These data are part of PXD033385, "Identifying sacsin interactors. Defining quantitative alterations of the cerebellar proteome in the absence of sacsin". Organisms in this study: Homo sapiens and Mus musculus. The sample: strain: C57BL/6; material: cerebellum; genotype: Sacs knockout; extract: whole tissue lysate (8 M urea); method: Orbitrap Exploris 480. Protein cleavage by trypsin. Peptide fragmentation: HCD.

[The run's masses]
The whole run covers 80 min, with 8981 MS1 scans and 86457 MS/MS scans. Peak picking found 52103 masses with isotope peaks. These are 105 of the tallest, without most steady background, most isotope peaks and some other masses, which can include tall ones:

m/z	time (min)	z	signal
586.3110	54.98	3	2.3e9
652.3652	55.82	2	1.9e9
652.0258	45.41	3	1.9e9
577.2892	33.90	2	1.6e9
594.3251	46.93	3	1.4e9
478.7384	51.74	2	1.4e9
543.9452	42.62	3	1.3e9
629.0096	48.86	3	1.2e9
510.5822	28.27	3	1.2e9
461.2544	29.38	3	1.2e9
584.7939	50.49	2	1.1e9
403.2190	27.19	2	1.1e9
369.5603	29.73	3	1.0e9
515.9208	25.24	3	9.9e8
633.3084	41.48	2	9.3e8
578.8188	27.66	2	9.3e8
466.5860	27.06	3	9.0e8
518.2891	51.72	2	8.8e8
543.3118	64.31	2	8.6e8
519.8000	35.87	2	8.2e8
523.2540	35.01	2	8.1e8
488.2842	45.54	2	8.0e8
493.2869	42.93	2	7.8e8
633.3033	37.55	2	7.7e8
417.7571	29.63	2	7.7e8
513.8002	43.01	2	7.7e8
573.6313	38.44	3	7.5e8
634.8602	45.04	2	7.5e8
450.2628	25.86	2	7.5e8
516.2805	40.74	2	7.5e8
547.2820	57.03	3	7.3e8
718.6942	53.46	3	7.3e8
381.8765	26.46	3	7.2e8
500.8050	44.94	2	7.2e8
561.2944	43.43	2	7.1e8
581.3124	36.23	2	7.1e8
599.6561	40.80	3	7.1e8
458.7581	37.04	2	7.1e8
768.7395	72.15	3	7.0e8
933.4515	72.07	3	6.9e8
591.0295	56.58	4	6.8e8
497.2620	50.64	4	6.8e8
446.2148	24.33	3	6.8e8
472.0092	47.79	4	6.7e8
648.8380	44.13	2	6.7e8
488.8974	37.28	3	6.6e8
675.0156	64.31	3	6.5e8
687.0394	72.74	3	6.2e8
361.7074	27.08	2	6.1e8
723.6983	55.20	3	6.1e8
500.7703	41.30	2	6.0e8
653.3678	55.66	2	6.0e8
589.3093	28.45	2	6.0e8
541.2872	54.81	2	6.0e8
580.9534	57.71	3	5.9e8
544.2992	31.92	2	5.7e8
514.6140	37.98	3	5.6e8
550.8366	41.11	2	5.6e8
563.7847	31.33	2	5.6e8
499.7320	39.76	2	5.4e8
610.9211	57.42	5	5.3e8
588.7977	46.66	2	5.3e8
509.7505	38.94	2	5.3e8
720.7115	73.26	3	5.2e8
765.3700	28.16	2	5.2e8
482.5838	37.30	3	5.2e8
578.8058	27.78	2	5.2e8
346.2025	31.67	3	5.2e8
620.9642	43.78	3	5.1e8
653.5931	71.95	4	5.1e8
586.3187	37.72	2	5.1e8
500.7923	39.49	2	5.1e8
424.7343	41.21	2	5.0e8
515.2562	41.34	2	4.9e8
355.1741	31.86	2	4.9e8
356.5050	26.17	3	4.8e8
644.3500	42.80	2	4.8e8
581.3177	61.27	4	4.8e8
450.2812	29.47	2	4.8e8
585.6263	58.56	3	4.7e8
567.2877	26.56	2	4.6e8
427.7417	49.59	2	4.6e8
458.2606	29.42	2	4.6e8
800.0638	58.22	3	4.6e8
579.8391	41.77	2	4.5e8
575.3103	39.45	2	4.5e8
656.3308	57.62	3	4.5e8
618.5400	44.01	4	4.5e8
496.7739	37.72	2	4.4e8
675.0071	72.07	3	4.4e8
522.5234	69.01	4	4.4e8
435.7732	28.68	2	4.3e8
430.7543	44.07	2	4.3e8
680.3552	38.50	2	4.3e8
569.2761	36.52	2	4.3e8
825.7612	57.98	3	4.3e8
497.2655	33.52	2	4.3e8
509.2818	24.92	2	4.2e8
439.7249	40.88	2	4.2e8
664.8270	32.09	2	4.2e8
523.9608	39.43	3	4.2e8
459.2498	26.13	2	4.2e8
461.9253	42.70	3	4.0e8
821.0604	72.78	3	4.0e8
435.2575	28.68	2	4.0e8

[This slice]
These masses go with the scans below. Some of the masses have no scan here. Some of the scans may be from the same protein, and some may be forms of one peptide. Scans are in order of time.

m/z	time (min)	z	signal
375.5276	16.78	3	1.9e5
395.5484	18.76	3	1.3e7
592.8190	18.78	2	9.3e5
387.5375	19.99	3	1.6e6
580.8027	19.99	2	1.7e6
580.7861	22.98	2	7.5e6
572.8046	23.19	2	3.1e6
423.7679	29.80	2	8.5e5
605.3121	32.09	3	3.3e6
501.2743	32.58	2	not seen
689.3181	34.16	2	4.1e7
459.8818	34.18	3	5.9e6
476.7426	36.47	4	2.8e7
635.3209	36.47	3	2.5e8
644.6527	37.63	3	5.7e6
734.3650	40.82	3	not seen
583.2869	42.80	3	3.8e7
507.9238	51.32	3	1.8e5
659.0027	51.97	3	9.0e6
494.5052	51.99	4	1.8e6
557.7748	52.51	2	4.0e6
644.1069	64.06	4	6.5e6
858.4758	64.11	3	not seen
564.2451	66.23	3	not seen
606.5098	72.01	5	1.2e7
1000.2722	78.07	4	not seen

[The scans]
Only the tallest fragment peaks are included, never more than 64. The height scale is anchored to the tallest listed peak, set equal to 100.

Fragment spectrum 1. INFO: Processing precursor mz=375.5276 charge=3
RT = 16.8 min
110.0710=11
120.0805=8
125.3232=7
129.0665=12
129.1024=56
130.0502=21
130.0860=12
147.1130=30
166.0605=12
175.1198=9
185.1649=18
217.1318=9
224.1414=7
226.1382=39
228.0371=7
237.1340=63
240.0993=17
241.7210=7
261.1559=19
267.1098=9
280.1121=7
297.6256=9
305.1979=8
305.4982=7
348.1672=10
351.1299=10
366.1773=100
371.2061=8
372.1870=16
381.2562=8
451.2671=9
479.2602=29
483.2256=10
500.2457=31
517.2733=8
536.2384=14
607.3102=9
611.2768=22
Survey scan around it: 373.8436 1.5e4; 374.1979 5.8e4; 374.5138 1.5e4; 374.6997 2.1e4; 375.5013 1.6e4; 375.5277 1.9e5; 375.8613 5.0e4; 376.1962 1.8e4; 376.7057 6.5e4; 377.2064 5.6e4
Peptide call: VHELEQQNK
Confidence in the match: fairly confident
Also possible: -
Source protein: Neurofilament light polypeptide (Nefl, P08551)
Explained peaks:
mz,ion
110.0710,imm(H)
129.1024,y1-H2O
130.0860,y1-NH3
147.1130,y1
237.1340,b2
261.1559,y2
267.1098,internal HE
348.1672,b3-H2O
366.1773,b3
371.2061,y3-H2O
372.1870,y3-NH3
451.2671,a4
479.2602,b4
500.2457,y4-NH3
517.2733,y4

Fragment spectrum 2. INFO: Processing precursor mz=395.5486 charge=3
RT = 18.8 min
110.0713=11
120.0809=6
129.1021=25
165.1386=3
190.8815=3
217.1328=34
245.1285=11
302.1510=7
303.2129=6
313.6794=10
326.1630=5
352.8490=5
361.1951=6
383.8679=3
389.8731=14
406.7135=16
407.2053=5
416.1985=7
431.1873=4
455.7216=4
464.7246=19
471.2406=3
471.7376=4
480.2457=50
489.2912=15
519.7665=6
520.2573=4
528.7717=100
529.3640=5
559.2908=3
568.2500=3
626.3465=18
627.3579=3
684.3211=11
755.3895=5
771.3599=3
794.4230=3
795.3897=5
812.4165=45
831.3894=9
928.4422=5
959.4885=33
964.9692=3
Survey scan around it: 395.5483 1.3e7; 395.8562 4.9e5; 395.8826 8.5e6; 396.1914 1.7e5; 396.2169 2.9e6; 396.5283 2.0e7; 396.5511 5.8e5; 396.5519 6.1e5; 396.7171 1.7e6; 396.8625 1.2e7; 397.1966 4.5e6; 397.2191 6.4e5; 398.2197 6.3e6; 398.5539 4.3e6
Peptide call: KPFGEHWRK
Confidence in the match: confident
Also possible: -
Source protein: Succinate dehydrogenase [ubiquinone] flavoprotein subunit, mitochondrial (Sdha, Q8K2B3)
Explained peaks:
mz,ion
110.0713,imm(H)
120.0809,imm(F)
129.1021,y1-H2O
217.1328,internal PF-CO
245.1285,internal PF
302.1510,internal PFG
303.2129,y2
313.6794,y4++
352.8490,y8+++
389.8731,p-NH3+++
406.7135,y6++
471.2406,y7-H2O++
471.7376,y7-NH3++
480.2457,y7++
489.2912,y3
519.7665,b8++
520.2573,y8-NH3++
528.7717,y8++
559.2908,b5
568.2500,internal PFGEH
626.3465,y4
755.3895,y5
795.3897,y6-NH3
812.4165,y6
959.4885,y7

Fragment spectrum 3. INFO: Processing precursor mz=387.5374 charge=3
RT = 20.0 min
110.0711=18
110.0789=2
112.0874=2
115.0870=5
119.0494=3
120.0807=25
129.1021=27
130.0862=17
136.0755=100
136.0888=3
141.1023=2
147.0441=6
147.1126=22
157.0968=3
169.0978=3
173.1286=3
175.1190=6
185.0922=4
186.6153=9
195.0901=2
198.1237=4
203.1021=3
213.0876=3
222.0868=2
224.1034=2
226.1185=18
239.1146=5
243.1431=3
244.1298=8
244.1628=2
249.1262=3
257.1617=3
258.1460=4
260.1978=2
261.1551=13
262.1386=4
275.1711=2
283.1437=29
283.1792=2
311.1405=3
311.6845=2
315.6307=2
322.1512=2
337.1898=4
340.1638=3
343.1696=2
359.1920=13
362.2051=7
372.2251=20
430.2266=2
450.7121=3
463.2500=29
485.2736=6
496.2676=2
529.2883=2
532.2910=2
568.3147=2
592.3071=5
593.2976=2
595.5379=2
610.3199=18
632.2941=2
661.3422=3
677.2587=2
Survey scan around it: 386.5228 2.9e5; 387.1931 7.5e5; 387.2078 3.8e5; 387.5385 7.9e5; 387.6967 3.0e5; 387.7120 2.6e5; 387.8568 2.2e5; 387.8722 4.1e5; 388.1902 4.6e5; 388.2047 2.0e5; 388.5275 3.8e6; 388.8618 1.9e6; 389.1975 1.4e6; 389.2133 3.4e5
Peptide call: KNEIM[Oxidation]VAPDK
Confidence in the match: confident
Also possible: -
Source protein: Dynein light chain roadblock-type 1 (Dynlrb1, P62627)
Explained peaks:
mz,ion
129.1021,y1-H2O
130.0862,y1-NH3
147.1126,y1
226.1185,b2-NH3
243.1431,b2
244.1298,y2-H2O
262.1386,y2
359.1920,y3
430.2266,y4
485.2736,b4
529.2883,y5

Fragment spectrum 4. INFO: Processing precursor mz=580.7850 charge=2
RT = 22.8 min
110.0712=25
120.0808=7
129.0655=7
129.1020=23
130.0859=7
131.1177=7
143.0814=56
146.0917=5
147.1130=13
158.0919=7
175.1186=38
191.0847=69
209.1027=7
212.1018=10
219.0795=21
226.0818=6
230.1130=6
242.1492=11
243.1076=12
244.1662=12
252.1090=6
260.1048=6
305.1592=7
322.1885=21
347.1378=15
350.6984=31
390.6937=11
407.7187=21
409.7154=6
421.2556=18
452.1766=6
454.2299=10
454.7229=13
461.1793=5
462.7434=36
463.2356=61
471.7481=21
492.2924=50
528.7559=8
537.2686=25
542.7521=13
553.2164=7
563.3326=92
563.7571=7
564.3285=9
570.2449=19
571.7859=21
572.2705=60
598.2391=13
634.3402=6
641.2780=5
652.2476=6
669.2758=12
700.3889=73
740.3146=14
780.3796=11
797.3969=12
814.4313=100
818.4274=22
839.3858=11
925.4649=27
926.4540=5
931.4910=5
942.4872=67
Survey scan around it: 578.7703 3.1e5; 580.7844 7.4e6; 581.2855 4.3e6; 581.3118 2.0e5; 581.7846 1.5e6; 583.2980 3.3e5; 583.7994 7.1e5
Peptide call: SMQNHAAVFR
Confidence in the match: confident
Also possible: -
Source protein: Succinate dehydrogenase [ubiquinone] flavoprotein subunit, mitochondrial (Sdha, Q8K2B3)
Explained peaks:
mz,ion
110.0712,imm(H)
120.0808,imm(F)
143.0814,internal AA
158.0919,y1-NH3
175.1186,y1
191.0847,a2
209.1027,internal HA
219.0795,b2
242.1492,internal AAV
243.1076,internal QN
252.1090,internal NH
260.1048,internal MQ
305.1592,y2-NH3
322.1885,y2
347.1378,b3
350.6984,y6++
407.7187,y7++
421.2556,y3
461.1793,b4
463.2356,y8-NH3++
471.7481,y8++
492.2924,y4
528.7559,y9-NH3++
537.2686,y9++
563.3326,y5
570.2449,a5
572.2705,p-NH3++
598.2391,b5
641.2780,a6
652.2476,b6-NH3
669.2758,b6
700.3889,y6
740.3146,b7
797.3969,y7-NH3
814.4313,y7
839.3858,b8
925.4649,y8-NH3
942.4872,y8

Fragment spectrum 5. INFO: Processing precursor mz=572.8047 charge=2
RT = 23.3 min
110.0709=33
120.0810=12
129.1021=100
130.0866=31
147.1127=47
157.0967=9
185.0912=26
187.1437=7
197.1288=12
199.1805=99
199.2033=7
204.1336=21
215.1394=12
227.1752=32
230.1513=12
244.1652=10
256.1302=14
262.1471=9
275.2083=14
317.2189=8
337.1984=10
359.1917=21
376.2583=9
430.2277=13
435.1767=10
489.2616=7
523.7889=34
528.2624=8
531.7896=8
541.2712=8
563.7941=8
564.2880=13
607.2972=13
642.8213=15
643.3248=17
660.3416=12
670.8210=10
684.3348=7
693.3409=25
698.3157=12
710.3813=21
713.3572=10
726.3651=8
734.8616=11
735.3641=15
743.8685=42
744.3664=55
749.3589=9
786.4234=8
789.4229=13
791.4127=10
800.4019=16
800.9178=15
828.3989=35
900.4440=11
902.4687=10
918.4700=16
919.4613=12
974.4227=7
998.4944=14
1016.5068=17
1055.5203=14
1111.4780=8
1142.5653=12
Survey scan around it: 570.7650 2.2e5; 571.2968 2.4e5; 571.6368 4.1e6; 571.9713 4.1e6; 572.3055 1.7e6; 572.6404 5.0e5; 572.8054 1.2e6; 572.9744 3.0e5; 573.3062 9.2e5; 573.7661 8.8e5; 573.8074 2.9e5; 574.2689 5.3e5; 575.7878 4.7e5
Relative to scan 3, this peptide measures about 16.00 Da lighter. Recurring here: that scan's y1, y3 and y4.
Peptide call: KNEIMVAPDK
Confidence in the match: confident
Also possible: -
Source protein: Dynein light chain roadblock-type 1 (Dynlrb1, P62627)
Explained peaks:
mz,ion
129.1021,y1-H2O
130.0866,y1-NH3
147.1127,y1
359.1917,y3
430.2277,y4
563.7941,p-H2O++
564.2880,p-NH3++
660.3416,y6
786.4234,b7
902.4687,y8
998.4944,b9
1016.5068,y9

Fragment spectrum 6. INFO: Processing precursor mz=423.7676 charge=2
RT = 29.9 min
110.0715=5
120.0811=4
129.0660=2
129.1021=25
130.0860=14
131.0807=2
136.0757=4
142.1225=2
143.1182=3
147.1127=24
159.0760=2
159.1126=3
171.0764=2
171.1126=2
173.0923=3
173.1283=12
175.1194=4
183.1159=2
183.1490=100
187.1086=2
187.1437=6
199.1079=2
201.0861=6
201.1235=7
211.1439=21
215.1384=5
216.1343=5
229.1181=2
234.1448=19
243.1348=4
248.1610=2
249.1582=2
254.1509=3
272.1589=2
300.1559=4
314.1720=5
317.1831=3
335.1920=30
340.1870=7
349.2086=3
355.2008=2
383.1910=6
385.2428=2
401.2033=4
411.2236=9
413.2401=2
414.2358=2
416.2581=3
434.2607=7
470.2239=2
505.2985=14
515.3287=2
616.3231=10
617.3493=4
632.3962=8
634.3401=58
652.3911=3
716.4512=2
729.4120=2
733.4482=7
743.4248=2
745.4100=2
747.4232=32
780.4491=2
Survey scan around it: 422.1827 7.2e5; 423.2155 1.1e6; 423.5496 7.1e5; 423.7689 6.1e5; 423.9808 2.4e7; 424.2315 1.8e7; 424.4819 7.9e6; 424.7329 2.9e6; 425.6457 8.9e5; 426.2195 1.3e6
Peptide call: LTGLITTK
Confidence in the match: fairly confident
Also possible: -
Source protein: FAT atypical cadherin 1 (Fat1, A0A1L1SQU7)
Explained peaks:
mz,ion
129.1021,y1-H2O
130.0860,y1-NH3
147.1127,y1
187.1437,a2
215.1384,b2
248.1610,y2
254.1509,b3-H2O
272.1589,b3
349.2086,y3
385.2428,b4
632.3962,y6
733.4482,y7

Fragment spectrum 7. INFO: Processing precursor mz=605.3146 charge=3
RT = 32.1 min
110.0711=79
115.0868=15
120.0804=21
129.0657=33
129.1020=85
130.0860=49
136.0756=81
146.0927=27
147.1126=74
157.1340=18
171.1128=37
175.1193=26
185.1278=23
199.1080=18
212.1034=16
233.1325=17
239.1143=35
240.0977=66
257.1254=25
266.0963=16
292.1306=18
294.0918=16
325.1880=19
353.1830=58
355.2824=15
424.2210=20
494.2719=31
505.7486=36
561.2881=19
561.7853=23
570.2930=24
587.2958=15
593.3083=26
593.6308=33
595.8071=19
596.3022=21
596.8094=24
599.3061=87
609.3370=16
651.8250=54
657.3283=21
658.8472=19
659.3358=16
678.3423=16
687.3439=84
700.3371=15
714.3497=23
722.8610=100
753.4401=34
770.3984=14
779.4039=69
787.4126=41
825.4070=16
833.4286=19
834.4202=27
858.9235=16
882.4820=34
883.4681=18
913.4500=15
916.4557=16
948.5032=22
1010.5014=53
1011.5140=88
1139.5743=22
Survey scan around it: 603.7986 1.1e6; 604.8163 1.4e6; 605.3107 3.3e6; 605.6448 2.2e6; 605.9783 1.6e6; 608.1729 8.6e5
Peptide call: QQLAAYQEEAERLHK
Confidence in the match: fairly confident
Also possible: -
Source protein: Homer protein homolog 1 (Homer1, Q9Z2Y3)
Explained peaks:
mz,ion
110.0711,imm(H)
129.1020,y1-H2O
130.0860,y1-NH3
136.0756,imm(Y)
147.1126,y1
157.1340,internal LA-CO
185.1278,internal LA
239.1143,b2-H2O
240.0977,b2-NH3
257.1254,b2
292.1306,internal YQ
353.1830,b3-NH3
424.2210,b4-NH3
494.2719,b5-H2O
561.2881,y9-H2O++
561.7853,y9-NH3++
570.2930,y9++
599.3061,p-H2O+++
651.8250,y10++
657.3283,b6-H2O
678.3423,y11-H2O++
687.3439,y11++
700.3371,b12-H2O++
714.3497,y12-NH3++
722.8610,y12++
753.4401,y6
770.3984,y13-H2O++
779.4039,y13++
825.4070,b14-H2O++
834.4202,b14++
882.4820,y7
1011.5140,y8
1139.5743,y9

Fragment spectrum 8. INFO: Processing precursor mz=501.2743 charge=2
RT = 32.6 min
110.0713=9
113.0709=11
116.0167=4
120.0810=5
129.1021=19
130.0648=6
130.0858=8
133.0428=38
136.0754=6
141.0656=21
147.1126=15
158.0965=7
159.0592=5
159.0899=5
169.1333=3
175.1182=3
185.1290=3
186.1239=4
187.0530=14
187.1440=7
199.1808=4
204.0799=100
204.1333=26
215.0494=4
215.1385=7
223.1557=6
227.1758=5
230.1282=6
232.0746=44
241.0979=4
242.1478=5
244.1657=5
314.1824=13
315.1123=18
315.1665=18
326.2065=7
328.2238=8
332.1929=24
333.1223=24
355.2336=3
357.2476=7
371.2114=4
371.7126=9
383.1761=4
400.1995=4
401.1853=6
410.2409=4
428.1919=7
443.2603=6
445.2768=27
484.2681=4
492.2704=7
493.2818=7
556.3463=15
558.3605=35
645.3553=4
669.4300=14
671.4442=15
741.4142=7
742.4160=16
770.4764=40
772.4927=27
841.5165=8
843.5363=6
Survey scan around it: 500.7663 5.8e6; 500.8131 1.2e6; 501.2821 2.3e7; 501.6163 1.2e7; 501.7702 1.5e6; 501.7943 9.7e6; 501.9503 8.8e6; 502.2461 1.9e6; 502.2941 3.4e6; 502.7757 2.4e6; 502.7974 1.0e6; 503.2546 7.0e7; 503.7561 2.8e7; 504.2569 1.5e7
Peptide call: C[Carbamidomethyl]S[Dehydrated]TILLQGK
Confidence in the match: fairly confident
Also possible: -
Source protein: Sodium/potassium-transporting ATPase subunit alpha-3 (ATP1A3, P13637, Homo sapiens)
Explained peaks:
mz,ion
129.1021,y1-H2O
130.0858,y1-NH3
133.0428,a1
147.1126,y1
186.1239,y2-H2O
204.1333,y2
314.1824,y3-H2O
315.1665,y3-NH3
328.2238,internal TIL
332.1929,y3
355.2336,internal LLQ
445.2768,y4
492.2704,p-H2O++
558.3605,y5
671.4442,y6
772.4927,y7
841.5165,y8

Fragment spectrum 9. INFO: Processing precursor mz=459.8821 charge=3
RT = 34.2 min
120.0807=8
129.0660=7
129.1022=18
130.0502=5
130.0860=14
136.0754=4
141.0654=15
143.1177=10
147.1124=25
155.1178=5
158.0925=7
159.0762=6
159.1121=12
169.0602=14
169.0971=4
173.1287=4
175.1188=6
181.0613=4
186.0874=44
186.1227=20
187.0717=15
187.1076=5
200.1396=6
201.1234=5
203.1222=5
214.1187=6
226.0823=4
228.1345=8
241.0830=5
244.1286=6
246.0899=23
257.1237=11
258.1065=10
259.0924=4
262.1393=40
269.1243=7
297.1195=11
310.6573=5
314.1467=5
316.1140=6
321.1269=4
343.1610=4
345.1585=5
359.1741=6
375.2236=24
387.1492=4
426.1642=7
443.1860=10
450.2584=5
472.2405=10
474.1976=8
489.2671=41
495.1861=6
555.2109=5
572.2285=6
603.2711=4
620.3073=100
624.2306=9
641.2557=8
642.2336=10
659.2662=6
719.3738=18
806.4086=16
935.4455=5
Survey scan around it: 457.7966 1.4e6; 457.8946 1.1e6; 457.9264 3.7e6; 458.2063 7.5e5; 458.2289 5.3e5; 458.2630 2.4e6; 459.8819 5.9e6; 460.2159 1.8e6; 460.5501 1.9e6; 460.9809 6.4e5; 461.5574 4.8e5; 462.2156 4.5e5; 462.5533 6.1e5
Peptide call: ANAGEESVMNLDK
Confidence in the match: confident
Also possible: -
Source protein: Succinate dehydrogenase [ubiquinone] flavoprotein subunit, mitochondrial (Sdha, Q8K2B3)
Explained peaks:
mz,ion
129.0660,internal AG
129.1022,y1-H2O
130.0860,y1-NH3
147.1124,y1
158.0925,a2
159.0762,internal GE-CO
159.1121,internal SV-CO
169.0602,b2-NH3
169.0971,internal SV-H2O
186.0874,b2
187.0717,internal GE
187.1076,internal SV
200.1396,internal NL-CO
228.1345,internal NL
241.0830,internal EE-H2O
244.1286,y2-H2O
246.0899,internal MN
257.1237,b3
258.1065,internal AGE
259.0924,internal EE
262.1393,y2
297.1195,b4-NH3
310.6573,y5++
314.1467,b4
316.1140,internal GEE
343.1610,internal NLD
345.1585,internal VMN
359.1741,internal MNL
375.2236,y3
387.1492,internal AGEE
426.1642,b5-NH3
443.1860,b5
472.2405,y4-NH3
489.2671,y4
555.2109,b6-NH3
572.2285,b6
620.3073,y5
641.2557,b7-H2O
642.2336,b7-NH3
659.2662,b7
719.3738,y6
806.4086,y7
935.4455,y8

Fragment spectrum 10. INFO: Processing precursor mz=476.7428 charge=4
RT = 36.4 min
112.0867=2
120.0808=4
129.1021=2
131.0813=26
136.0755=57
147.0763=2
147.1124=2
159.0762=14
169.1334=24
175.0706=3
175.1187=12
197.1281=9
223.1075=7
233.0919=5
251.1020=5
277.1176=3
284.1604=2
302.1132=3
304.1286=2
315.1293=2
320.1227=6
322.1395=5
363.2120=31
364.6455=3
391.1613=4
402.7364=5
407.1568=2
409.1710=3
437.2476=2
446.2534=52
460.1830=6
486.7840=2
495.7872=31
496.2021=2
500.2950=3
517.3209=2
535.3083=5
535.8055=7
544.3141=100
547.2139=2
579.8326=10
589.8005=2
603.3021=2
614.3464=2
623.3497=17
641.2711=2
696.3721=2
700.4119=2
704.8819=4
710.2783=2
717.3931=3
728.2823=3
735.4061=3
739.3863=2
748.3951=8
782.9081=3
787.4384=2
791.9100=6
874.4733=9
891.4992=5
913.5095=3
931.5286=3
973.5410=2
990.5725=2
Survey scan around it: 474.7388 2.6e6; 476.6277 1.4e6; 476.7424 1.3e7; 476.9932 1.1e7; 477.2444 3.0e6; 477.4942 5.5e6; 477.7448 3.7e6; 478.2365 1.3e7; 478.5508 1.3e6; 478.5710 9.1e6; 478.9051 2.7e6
Peptide call: SAYSSYSAPVSSSLSVRR
Confidence in the match: confident
Also possible: -
Source protein: Neurofilament light polypeptide (Nefl, P08551)
Explained peaks:
mz,ion
112.0867,imm(R-NH3)
131.0813,a2
136.0755,imm(Y)
147.0763,internal SS-CO
159.0762,b2
169.1334,internal PV-CO
175.0706,internal SS
175.1187,y1
197.1281,internal PV
223.1075,internal YS-CO
233.0919,internal YS-H2O
251.1020,internal YS
284.1604,internal PVS
304.1286,b3-H2O
322.1395,b3
363.2120,y10+++
391.1613,b4-H2O
402.7364,y7++
409.1710,b4
437.2476,y8-H2O++
446.2534,y8++
486.7840,y9-H2O++
495.7872,y9++
496.2021,b5
500.2950,y4-NH3
517.3209,y4
535.3083,y10-H2O++
535.8055,y10-NH3++
544.3141,y10++
579.8326,y11++
614.3464,y12-H2O++
623.3497,y12++
696.3721,y13-NH3++
700.4119,y6-NH3
704.8819,y13++
728.2823,b7-H2O
739.3863,y14-H2O++
748.3951,y14++
782.9081,y15-H2O++
787.4384,y7-NH3
791.9100,y15++
874.4733,y8-NH3
891.4992,y8
973.5410,y9-NH3
990.5725,y9

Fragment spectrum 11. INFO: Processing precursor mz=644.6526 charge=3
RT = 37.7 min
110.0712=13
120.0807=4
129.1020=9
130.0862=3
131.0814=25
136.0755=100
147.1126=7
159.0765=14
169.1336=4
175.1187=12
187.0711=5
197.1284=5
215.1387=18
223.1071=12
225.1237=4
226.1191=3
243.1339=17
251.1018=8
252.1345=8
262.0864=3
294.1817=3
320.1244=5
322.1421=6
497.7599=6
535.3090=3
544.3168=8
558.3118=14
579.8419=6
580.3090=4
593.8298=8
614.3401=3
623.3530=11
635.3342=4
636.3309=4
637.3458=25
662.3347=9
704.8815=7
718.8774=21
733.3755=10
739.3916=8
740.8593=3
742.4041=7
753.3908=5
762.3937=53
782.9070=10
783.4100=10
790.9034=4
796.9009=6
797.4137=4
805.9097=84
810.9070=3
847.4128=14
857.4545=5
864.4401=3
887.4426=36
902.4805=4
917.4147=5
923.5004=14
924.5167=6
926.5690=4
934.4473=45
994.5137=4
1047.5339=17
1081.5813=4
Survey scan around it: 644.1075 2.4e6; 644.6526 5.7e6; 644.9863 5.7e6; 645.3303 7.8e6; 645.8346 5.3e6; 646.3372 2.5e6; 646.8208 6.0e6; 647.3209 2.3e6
Peptide call: SAYSSYSAPVS[Formyl]SSLSVRR
Confidence in the match: doubtful
Also possible: SAYSSYSAPVSS[Formyl]SLSVRR (doubtful); SAYSSYSAPVSSS[Formyl]LSVRR (doubtful); SAYSSYSAPVSSSLS[Formyl]VRR (doubtful)
The doubt is over which residue is modified.
Source protein: Neurofilament light polypeptide (Nefl, P08551), if the peptide is right
Explained peaks for the leading candidate:
mz,ion
131.0814,a2
136.0755,imm(Y)
159.0765,b2
169.1336,internal PV-CO
175.1187,y1
197.1284,internal PV
223.1071,internal YS-CO
251.1018,internal YS
322.1421,b3
558.3118,y10++
593.8298,y11++
637.3458,y12++
718.8774,y13++
753.3908,y14-H2O++
762.3937,y14++
796.9009,y15-H2O++
805.9097,y15++
887.4426,y16++

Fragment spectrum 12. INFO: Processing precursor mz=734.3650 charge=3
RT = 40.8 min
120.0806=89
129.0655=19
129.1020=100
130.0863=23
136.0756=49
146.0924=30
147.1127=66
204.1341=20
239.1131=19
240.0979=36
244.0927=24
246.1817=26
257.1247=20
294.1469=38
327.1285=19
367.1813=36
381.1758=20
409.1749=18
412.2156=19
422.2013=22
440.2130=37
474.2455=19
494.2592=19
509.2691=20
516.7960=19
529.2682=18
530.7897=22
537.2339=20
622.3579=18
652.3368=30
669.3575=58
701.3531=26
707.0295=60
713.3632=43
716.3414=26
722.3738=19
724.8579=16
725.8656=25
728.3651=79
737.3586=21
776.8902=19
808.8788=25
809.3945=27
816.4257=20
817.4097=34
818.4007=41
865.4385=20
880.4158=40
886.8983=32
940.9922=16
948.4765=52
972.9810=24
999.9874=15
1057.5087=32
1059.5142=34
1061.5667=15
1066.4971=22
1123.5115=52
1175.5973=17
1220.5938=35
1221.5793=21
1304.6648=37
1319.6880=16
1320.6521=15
Peptide call: QQSIKPGPELGGEFPVQDM[Oxidation]K
Confidence in the match: confident
Also possible: -
Source protein: MAP kinase-activating death domain protein (Madd, Q80U28)
Explained peaks:
mz,ion
120.0806,imm(F)
129.1020,y1-H2O
130.0863,y1-NH3
147.1127,y1
239.1131,b2-H2O
240.0979,b2-NH3
244.0927,internal QD
257.1247,b2
294.1469,y2
327.1285,b3-NH3
367.1813,y6++
381.1758,internal PGPE
409.1749,y3
440.2130,b4-NH3
474.2455,b9-H2O++
494.2592,internal PGPEL
530.7897,b10-H2O++
537.2339,y4
652.3368,b13-H2O++
669.3575,y6-CH4SO
716.3414,y6-NH3
722.3738,b7-NH3
725.8656,b14-H2O++
728.3651,p-H2O+++
776.8902,y15-CH4SO++
808.8788,y15++
816.4257,y7-CH4SO
880.4158,y7
940.9922,y18-CH4SO++
948.4765,b9-NH3
972.9810,y18++
1059.5142,y10-CH4SO
1061.5667,b10-NH3
1066.4971,y9
1123.5115,y10
1175.5973,b12-NH3
1304.6648,b13-NH3

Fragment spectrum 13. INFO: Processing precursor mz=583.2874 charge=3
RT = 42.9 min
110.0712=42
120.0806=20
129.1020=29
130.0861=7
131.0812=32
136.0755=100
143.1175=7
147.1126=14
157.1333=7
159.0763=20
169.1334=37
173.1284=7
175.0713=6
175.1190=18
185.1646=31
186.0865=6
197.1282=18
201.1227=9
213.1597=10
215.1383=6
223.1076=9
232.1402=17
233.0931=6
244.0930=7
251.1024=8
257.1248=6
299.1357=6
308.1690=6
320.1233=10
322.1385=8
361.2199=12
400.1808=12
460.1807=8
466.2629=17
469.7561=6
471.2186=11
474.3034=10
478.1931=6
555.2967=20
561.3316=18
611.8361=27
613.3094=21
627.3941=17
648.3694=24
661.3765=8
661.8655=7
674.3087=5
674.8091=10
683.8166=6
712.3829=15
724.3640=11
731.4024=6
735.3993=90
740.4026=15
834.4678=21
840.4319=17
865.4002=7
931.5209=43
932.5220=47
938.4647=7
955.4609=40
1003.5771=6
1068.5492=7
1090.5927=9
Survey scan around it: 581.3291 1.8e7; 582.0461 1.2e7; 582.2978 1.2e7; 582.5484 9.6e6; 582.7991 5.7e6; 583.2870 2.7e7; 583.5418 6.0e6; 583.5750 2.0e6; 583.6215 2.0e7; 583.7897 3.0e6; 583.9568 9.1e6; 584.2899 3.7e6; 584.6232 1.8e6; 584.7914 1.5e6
Compared with scan 10, the neutral mass is about 156.10 Da lighter. Shared peaks include that scan's b2, b3 and y1. Moved by the same mass, divided by the ion's charge: scan 10's y4 to 361.2199 (y3 here), y8 to 735.3993 (y7 here), y9 to 834.4678 (y8 here), y10++ to 466.2629 (y9++ here).
Peptide call: SAYSSYSAPVSSSLSVR
Confidence in the match: confident
Also possible: -
Source protein: Neurofilament light polypeptide (Nefl, P08551)
Explained peaks:
mz,ion
131.0812,a2
136.0755,imm(Y)
159.0763,b2
175.1190,y1
322.1385,b3
361.2199,y3
466.2629,y9++
474.3034,y4
478.1931,b5-H2O
561.3316,y5
648.3694,y6
735.3993,y7
834.4678,y8
931.5209,y9
932.5220,y9 13C

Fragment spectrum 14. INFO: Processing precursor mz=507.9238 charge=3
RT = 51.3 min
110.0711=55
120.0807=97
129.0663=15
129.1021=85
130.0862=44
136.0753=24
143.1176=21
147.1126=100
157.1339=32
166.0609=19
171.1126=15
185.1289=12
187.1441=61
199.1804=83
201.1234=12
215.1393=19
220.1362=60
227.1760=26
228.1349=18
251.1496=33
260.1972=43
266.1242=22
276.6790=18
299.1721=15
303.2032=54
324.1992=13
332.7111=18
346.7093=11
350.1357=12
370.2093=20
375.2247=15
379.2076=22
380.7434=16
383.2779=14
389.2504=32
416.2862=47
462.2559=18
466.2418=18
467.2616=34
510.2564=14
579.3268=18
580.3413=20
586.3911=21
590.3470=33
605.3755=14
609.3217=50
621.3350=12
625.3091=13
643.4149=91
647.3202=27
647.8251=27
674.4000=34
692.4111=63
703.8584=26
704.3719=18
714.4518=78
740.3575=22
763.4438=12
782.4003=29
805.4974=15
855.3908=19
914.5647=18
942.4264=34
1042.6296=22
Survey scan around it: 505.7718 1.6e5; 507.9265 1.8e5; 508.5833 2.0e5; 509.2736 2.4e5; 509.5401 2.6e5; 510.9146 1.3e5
Peptide call: SGKPPISDMFSDLK
Confidence in the match: confident
Also possible: -
Source protein: Utrophin (Utrn, E9Q6R7)
Explained peaks:
mz,ion
120.0807,imm(F)
129.1021,y1-H2O
130.0862,y1-NH3
147.1126,y1
260.1972,y2
350.1357,internal FSD
370.2093,b4
375.2247,y3
462.2559,y4
467.2616,b5
510.2564,internal PPISD
580.3413,b6
609.3217,y5
625.3091,y11++
740.3575,y6
782.4003,b8
855.3908,y7
942.4264,y8
Another precursor seems to contribute: LLIHQSLAGGIIGVK/3 at m/z 506.98, with b2 227.1760, y3 303.2032, y4 416.2862, y6 586.3911, b5 605.3755, y7 643.4149, b6 692.4111, y8 714.4518, b7 805.4974, y10 914.5647, y11 1042.6296

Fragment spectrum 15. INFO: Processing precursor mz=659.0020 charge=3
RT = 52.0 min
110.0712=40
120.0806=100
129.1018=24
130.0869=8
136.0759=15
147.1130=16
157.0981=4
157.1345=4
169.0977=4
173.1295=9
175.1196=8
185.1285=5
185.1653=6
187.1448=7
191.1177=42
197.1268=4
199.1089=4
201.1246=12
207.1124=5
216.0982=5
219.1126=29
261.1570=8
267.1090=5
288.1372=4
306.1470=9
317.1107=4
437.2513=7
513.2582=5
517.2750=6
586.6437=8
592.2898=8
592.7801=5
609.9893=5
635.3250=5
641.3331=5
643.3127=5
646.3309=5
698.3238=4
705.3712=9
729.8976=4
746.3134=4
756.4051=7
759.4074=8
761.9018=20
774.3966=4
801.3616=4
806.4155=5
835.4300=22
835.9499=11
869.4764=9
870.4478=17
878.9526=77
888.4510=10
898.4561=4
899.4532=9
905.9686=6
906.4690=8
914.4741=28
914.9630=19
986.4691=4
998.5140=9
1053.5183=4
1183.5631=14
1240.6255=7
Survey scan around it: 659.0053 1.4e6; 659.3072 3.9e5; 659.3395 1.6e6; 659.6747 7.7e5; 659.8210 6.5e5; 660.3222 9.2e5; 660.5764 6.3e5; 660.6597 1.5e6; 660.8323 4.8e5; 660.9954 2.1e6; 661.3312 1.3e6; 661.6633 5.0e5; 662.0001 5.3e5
Relative to scan 1, the neutral mass is about 850.42 Da heavier. Shared peaks include that scan's y1, y2 and y4.
Peptide call: FASFIERVHELEQQNK
Confidence in the match: confident
Also possible: -
Source protein: Neurofilament light polypeptide (Nefl, P08551)
Explained peaks:
mz,ion
110.0712,imm(H)
120.0806,imm(F)
129.1018,y1-H2O
130.0869,y1-NH3
147.1130,y1
191.1177,a2
219.1126,b2
261.1570,y2
267.1090,internal HE
288.1372,b3-H2O
306.1470,b3
513.2582,y8++
517.2750,y4
609.9893,y15+++
705.3712,y11++
759.4074,y6
761.9018,y12++
835.4300,y13++
870.4478,y7-H2O
878.9526,y14++
888.4510,y7
905.9686,y15-NH3++
906.4690,y15-NH3++ 13C
914.4741,y15++
914.9630,b15++

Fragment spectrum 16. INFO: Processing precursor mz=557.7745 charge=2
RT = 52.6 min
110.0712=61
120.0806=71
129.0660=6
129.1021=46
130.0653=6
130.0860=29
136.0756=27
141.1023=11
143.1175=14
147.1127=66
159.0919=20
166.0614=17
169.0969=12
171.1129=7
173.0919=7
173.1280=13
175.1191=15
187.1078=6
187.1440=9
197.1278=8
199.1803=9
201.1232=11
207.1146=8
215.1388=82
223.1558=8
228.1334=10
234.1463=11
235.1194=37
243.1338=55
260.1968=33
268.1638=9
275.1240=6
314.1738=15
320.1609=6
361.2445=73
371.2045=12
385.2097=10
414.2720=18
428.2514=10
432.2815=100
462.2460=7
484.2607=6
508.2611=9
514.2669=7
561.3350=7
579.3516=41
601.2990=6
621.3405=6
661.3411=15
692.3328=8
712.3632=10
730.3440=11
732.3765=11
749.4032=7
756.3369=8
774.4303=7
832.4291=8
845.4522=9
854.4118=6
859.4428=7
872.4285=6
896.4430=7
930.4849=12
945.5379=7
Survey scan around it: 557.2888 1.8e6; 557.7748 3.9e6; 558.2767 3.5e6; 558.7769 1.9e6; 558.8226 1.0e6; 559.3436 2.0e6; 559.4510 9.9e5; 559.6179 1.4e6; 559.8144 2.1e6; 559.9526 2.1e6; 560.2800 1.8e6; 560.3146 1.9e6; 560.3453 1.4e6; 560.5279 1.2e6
Peptide call: IEAAC[Trioxidation]FATIK
Confidence in the match: fairly confident
Also possible: -
Source protein: Isocitrate dehydrogenase [NAD] subunit alpha, mitochondrial (Idh3a, Q9D6R2)
Explained peaks:
mz,ion
120.0806,imm(F)
129.1021,y1-H2O
130.0860,y1-NH3
147.1127,y1
173.0919,internal AT
215.1388,a2
243.1338,b2
260.1968,y2
314.1738,b3
320.1609,internal FAT
361.2445,y3
385.2097,b4
414.2720,y4-H2O
432.2815,y4
561.3350,y5-H2O
579.3516,y5
730.3440,y6
854.4118,y8-H2O

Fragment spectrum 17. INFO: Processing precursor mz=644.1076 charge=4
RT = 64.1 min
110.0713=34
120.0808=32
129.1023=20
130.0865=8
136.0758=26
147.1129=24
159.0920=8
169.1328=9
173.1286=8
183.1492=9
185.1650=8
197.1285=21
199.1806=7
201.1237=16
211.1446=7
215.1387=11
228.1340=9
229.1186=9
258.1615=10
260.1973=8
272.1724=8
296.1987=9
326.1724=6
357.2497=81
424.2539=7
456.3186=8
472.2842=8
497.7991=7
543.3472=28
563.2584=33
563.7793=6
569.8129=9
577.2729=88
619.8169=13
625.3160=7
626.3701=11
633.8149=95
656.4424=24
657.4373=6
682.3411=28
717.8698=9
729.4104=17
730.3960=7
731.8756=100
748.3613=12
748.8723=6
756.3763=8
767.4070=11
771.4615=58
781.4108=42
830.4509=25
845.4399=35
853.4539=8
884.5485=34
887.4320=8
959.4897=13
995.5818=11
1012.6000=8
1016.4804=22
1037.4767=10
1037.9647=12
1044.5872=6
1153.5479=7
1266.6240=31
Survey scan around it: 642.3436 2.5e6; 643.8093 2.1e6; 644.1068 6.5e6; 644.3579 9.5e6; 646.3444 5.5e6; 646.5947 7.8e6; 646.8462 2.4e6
Peptide call: RYQDAPGVEHIPVVQIDLSVPLK
Confidence in the match: confident
Also possible: -
Source protein: AP-3 complex subunit delta-1 (Ap3d1, O54774)
Explained peaks:
mz,ion
110.0713,imm(H)
129.1023,y1-H2O
130.0865,y1-NH3
136.0758,imm(Y)
147.1129,y1
169.1328,internal PV-CO
173.1286,internal LS-CO
183.1492,internal IP-CO
197.1285,internal PV
201.1237,internal LS
211.1446,internal IP
228.1340,internal VQ
229.1186,internal VE
260.1973,y2
296.1987,internal PVV
357.2497,y3
424.2539,internal PVVQ
456.3186,y4
497.7991,y9-H2O++
543.3472,y5
563.2584,b4
577.2729,b10++
633.8149,b11++
682.3411,b12++
731.8756,b13++
771.4615,y7
781.4108,b14++
845.4399,b15++
884.5485,y8
887.4320,b8
959.4897,b17++
995.5818,y9-NH3
1012.6000,y9
1016.4804,b9
1153.5479,b10
1266.6240,b11

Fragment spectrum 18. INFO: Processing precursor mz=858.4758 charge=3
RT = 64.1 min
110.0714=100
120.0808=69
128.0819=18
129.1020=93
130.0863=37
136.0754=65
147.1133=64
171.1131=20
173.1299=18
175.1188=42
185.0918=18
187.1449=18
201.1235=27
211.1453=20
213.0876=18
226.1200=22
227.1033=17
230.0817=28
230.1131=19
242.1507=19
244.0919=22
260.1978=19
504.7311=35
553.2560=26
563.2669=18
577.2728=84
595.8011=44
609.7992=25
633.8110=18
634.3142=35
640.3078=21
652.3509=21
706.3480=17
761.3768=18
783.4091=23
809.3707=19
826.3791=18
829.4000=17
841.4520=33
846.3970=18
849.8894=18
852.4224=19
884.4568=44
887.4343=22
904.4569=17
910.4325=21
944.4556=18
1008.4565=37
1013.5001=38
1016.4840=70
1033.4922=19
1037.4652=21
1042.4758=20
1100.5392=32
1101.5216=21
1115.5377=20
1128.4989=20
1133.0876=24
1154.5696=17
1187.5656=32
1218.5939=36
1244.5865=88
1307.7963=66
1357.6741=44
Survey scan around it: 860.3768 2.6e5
Same neutral mass as scan 17, at another charge and at about the same time. Shared peaks include scan 17's b4, b8, b9, b10++, b11++, y1 and y2.
Peptide call: RYQDAPGVEHIPVVQIDLSVPLK
Confidence in the match: fairly confident
Also possible: -
Source protein: AP-3 complex subunit delta-1 (Ap3d1, O54774)
Explained peaks:
mz,ion
110.0714,imm(H)
129.1020,y1-H2O
130.0863,y1-NH3
136.0754,imm(Y)
147.1133,y1
226.1200,internal APG
260.1978,y2
563.2669,b4
577.2728,b10++
633.8110,b11++
887.4343,b8
1016.4840,b9
1307.7963,y12

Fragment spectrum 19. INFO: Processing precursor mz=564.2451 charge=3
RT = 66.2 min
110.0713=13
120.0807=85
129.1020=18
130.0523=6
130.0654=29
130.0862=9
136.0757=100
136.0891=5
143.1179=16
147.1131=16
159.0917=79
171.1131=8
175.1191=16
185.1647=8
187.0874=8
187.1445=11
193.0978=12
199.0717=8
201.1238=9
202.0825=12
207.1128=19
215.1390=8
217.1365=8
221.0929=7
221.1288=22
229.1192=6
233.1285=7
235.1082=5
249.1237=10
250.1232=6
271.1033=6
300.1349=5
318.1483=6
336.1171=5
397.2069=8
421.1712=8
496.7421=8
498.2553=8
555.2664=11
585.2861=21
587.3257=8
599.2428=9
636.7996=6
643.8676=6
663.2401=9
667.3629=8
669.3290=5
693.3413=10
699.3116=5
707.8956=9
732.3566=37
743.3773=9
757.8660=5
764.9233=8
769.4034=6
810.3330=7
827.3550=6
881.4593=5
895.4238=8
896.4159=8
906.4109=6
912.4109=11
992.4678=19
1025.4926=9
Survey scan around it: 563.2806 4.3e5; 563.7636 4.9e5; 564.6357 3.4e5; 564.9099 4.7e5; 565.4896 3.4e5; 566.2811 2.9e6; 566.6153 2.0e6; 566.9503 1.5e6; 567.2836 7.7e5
Peptide call: [Acetyl]-SSFGYDPYFSTSYK
Confidence in the match: confident
Also possible: -
Source protein: Neurofilament light polypeptide (Nefl, P08551)
Explained peaks:
mz,ion
120.0807,imm(F)
129.1020,y1-H2O
130.0523,b1
130.0862,y1-NH3
136.0757,imm(Y)
147.1131,y1
199.0717,b2-H2O
336.1171,internal GYD
397.2069,y3
421.1712,b4
496.7421,y8++
498.2553,y4
585.2861,y5
732.3566,y6
895.4238,y7
992.4678,y8

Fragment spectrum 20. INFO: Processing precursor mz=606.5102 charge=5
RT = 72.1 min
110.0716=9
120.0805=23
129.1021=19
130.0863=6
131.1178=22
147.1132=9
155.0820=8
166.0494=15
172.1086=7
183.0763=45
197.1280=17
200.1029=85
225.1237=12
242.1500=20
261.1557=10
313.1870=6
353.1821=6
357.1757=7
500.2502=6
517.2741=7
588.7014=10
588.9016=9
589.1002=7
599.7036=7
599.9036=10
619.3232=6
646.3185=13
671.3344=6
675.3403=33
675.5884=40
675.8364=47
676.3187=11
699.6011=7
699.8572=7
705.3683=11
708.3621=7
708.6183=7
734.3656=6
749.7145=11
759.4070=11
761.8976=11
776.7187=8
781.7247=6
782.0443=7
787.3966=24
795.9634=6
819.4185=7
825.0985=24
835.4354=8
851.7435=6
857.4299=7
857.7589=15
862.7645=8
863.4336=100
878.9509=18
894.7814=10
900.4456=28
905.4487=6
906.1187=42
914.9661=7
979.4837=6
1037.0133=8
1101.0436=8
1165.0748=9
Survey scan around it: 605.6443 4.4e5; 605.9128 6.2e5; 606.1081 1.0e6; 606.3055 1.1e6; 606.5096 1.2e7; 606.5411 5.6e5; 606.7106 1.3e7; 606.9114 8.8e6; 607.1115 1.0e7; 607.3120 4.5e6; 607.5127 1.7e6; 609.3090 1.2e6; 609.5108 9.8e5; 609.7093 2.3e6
Compared with scan 15, this peptide measures about 1053.53 Da heavier. Shared peaks include that scan's y1, y2, y4, y6, y11++, y12++, y13++ and y14++.
Peptide call: AQLQDLNDRFASFIERVHELEQQNK
Confidence in the match: confident
Also possible: -
Source protein: Neurofilament light polypeptide (Nefl, P08551)
Explained peaks:
mz,ion
110.0716,imm(H)
120.0805,imm(F)
129.1021,y1-H2O
130.0863,y1-NH3
147.1132,y1
172.1086,a2
183.0763,b2-NH3
200.1029,b2
242.1500,internal QL
261.1557,y2
313.1870,b3
357.1757,internal LQD
500.2502,y4-NH3
517.2741,y4
646.3185,y5
671.3344,b12-H2O++
705.3683,y11++
759.4070,y6
761.8976,y12++
787.3966,y19+++
825.0985,y20+++
835.4354,y13++
863.4336,y21+++
878.9509,y14++
906.1187,y22+++
979.4837,y16-NH3++

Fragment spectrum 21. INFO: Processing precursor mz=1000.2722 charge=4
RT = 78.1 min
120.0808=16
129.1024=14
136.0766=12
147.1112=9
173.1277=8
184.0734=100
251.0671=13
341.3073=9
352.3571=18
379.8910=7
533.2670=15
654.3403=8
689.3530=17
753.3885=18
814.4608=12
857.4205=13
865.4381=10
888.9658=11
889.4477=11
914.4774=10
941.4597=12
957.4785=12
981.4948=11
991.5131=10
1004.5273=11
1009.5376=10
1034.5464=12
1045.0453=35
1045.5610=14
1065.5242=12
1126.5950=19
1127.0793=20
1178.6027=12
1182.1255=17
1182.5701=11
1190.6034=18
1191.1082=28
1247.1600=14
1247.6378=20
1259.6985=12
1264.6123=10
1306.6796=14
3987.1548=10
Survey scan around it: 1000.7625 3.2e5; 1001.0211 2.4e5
Peptide call: KVHEEEIAELQAQIQYAQISVEMDVSSKPDLSAALK
Confidence in the match: fairly confident
Also possible: -
Source protein: Neurofilament light polypeptide (Nefl, P08551)
Explained peaks:
mz,ion
129.1024,y1-H2O
136.0766,imm(Y)
147.1112,y1
533.2670,b9++
689.3530,b12++
753.3885,b13++
814.4608,y8
865.4381,b7
888.9658,y17++
1009.5376,y19++
1045.0453,y20++
1065.5242,b9
1126.5950,y21++
1178.6027,b10
1190.6034,y22++
1191.1082,y22++ 13C
1247.1600,y23++
1306.6796,b11

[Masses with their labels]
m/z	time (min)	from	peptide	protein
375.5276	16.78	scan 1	VHELEQQNK	Nefl
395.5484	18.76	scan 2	KPFGEHWRK	Sdha
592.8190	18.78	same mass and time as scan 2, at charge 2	KPFGEHWRK	Sdha
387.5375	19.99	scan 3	KNEIM[Oxidation]VAPDK	Dynlrb1
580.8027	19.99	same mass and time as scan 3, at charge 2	KNEIM[Oxidation]VAPDK	Dynlrb1
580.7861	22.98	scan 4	SMQNHAAVFR	Sdha
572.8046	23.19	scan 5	KNEIMVAPDK	Dynlrb1
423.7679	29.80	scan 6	LTGLITTK	Fat1
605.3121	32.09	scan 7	QQLAAYQEEAERLHK	Homer1
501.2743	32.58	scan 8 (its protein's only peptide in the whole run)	C[Carbamidomethyl]S[Dehydrated]TILLQGK	ATP1A3 (rests on one peptide)
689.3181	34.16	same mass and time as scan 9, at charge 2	ANAGEESVMNLDK	Sdha
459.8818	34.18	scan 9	ANAGEESVMNLDK	Sdha
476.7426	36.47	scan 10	SAYSSYSAPVSSSLSVRR	Nefl
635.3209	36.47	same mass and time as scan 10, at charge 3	SAYSSYSAPVSSSLSVRR	Nefl
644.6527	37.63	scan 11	SAYSSYSAPVS[Formyl]SSLSVRR (only a guess)	Nefl, if the peptide is right
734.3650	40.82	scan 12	QQSIKPGPELGGEFPVQDM[Oxidation]K	Madd
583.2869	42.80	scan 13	SAYSSYSAPVSSSLSVR	Nefl
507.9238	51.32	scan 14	SGKPPISDMFSDLK	Utrn
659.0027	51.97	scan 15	FASFIERVHELEQQNK	Nefl
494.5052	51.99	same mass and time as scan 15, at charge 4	FASFIERVHELEQQNK	Nefl
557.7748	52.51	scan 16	IEAAC[Trioxidation]FATIK	Idh3a
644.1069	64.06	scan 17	RYQDAPGVEHIPVVQIDLSVPLK	Ap3d1
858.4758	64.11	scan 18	RYQDAPGVEHIPVVQIDLSVPLK	Ap3d1
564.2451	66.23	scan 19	[Acetyl]-SSFGYDPYFSTSYK	Nefl
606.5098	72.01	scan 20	AQLQDLNDRFASFIERVHELEQQNK	Nefl
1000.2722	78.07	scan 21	KVHEEEIAELQAQIQYAQISVEMDVSSKPDLSAALK	Nefl

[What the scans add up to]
- Scans 1, 10, 13, 15, 19, 20 and 21: 7 peptides of Neurofilament light polypeptide (Nefl, P08551). These scans cover residues 2-15, 38-55, 92-116 and 225-260 of its 543 residues. Scan 11 may belong here too.
- Scans 2, 4 and 9: 3 peptides of Succinate dehydrogenase [ubiquinone] flavoprotein subunit, mitochondrial (Sdha, Q8K2B3). These scans cover residues 486-498, 518-527 and 616-624 of its 664 residues.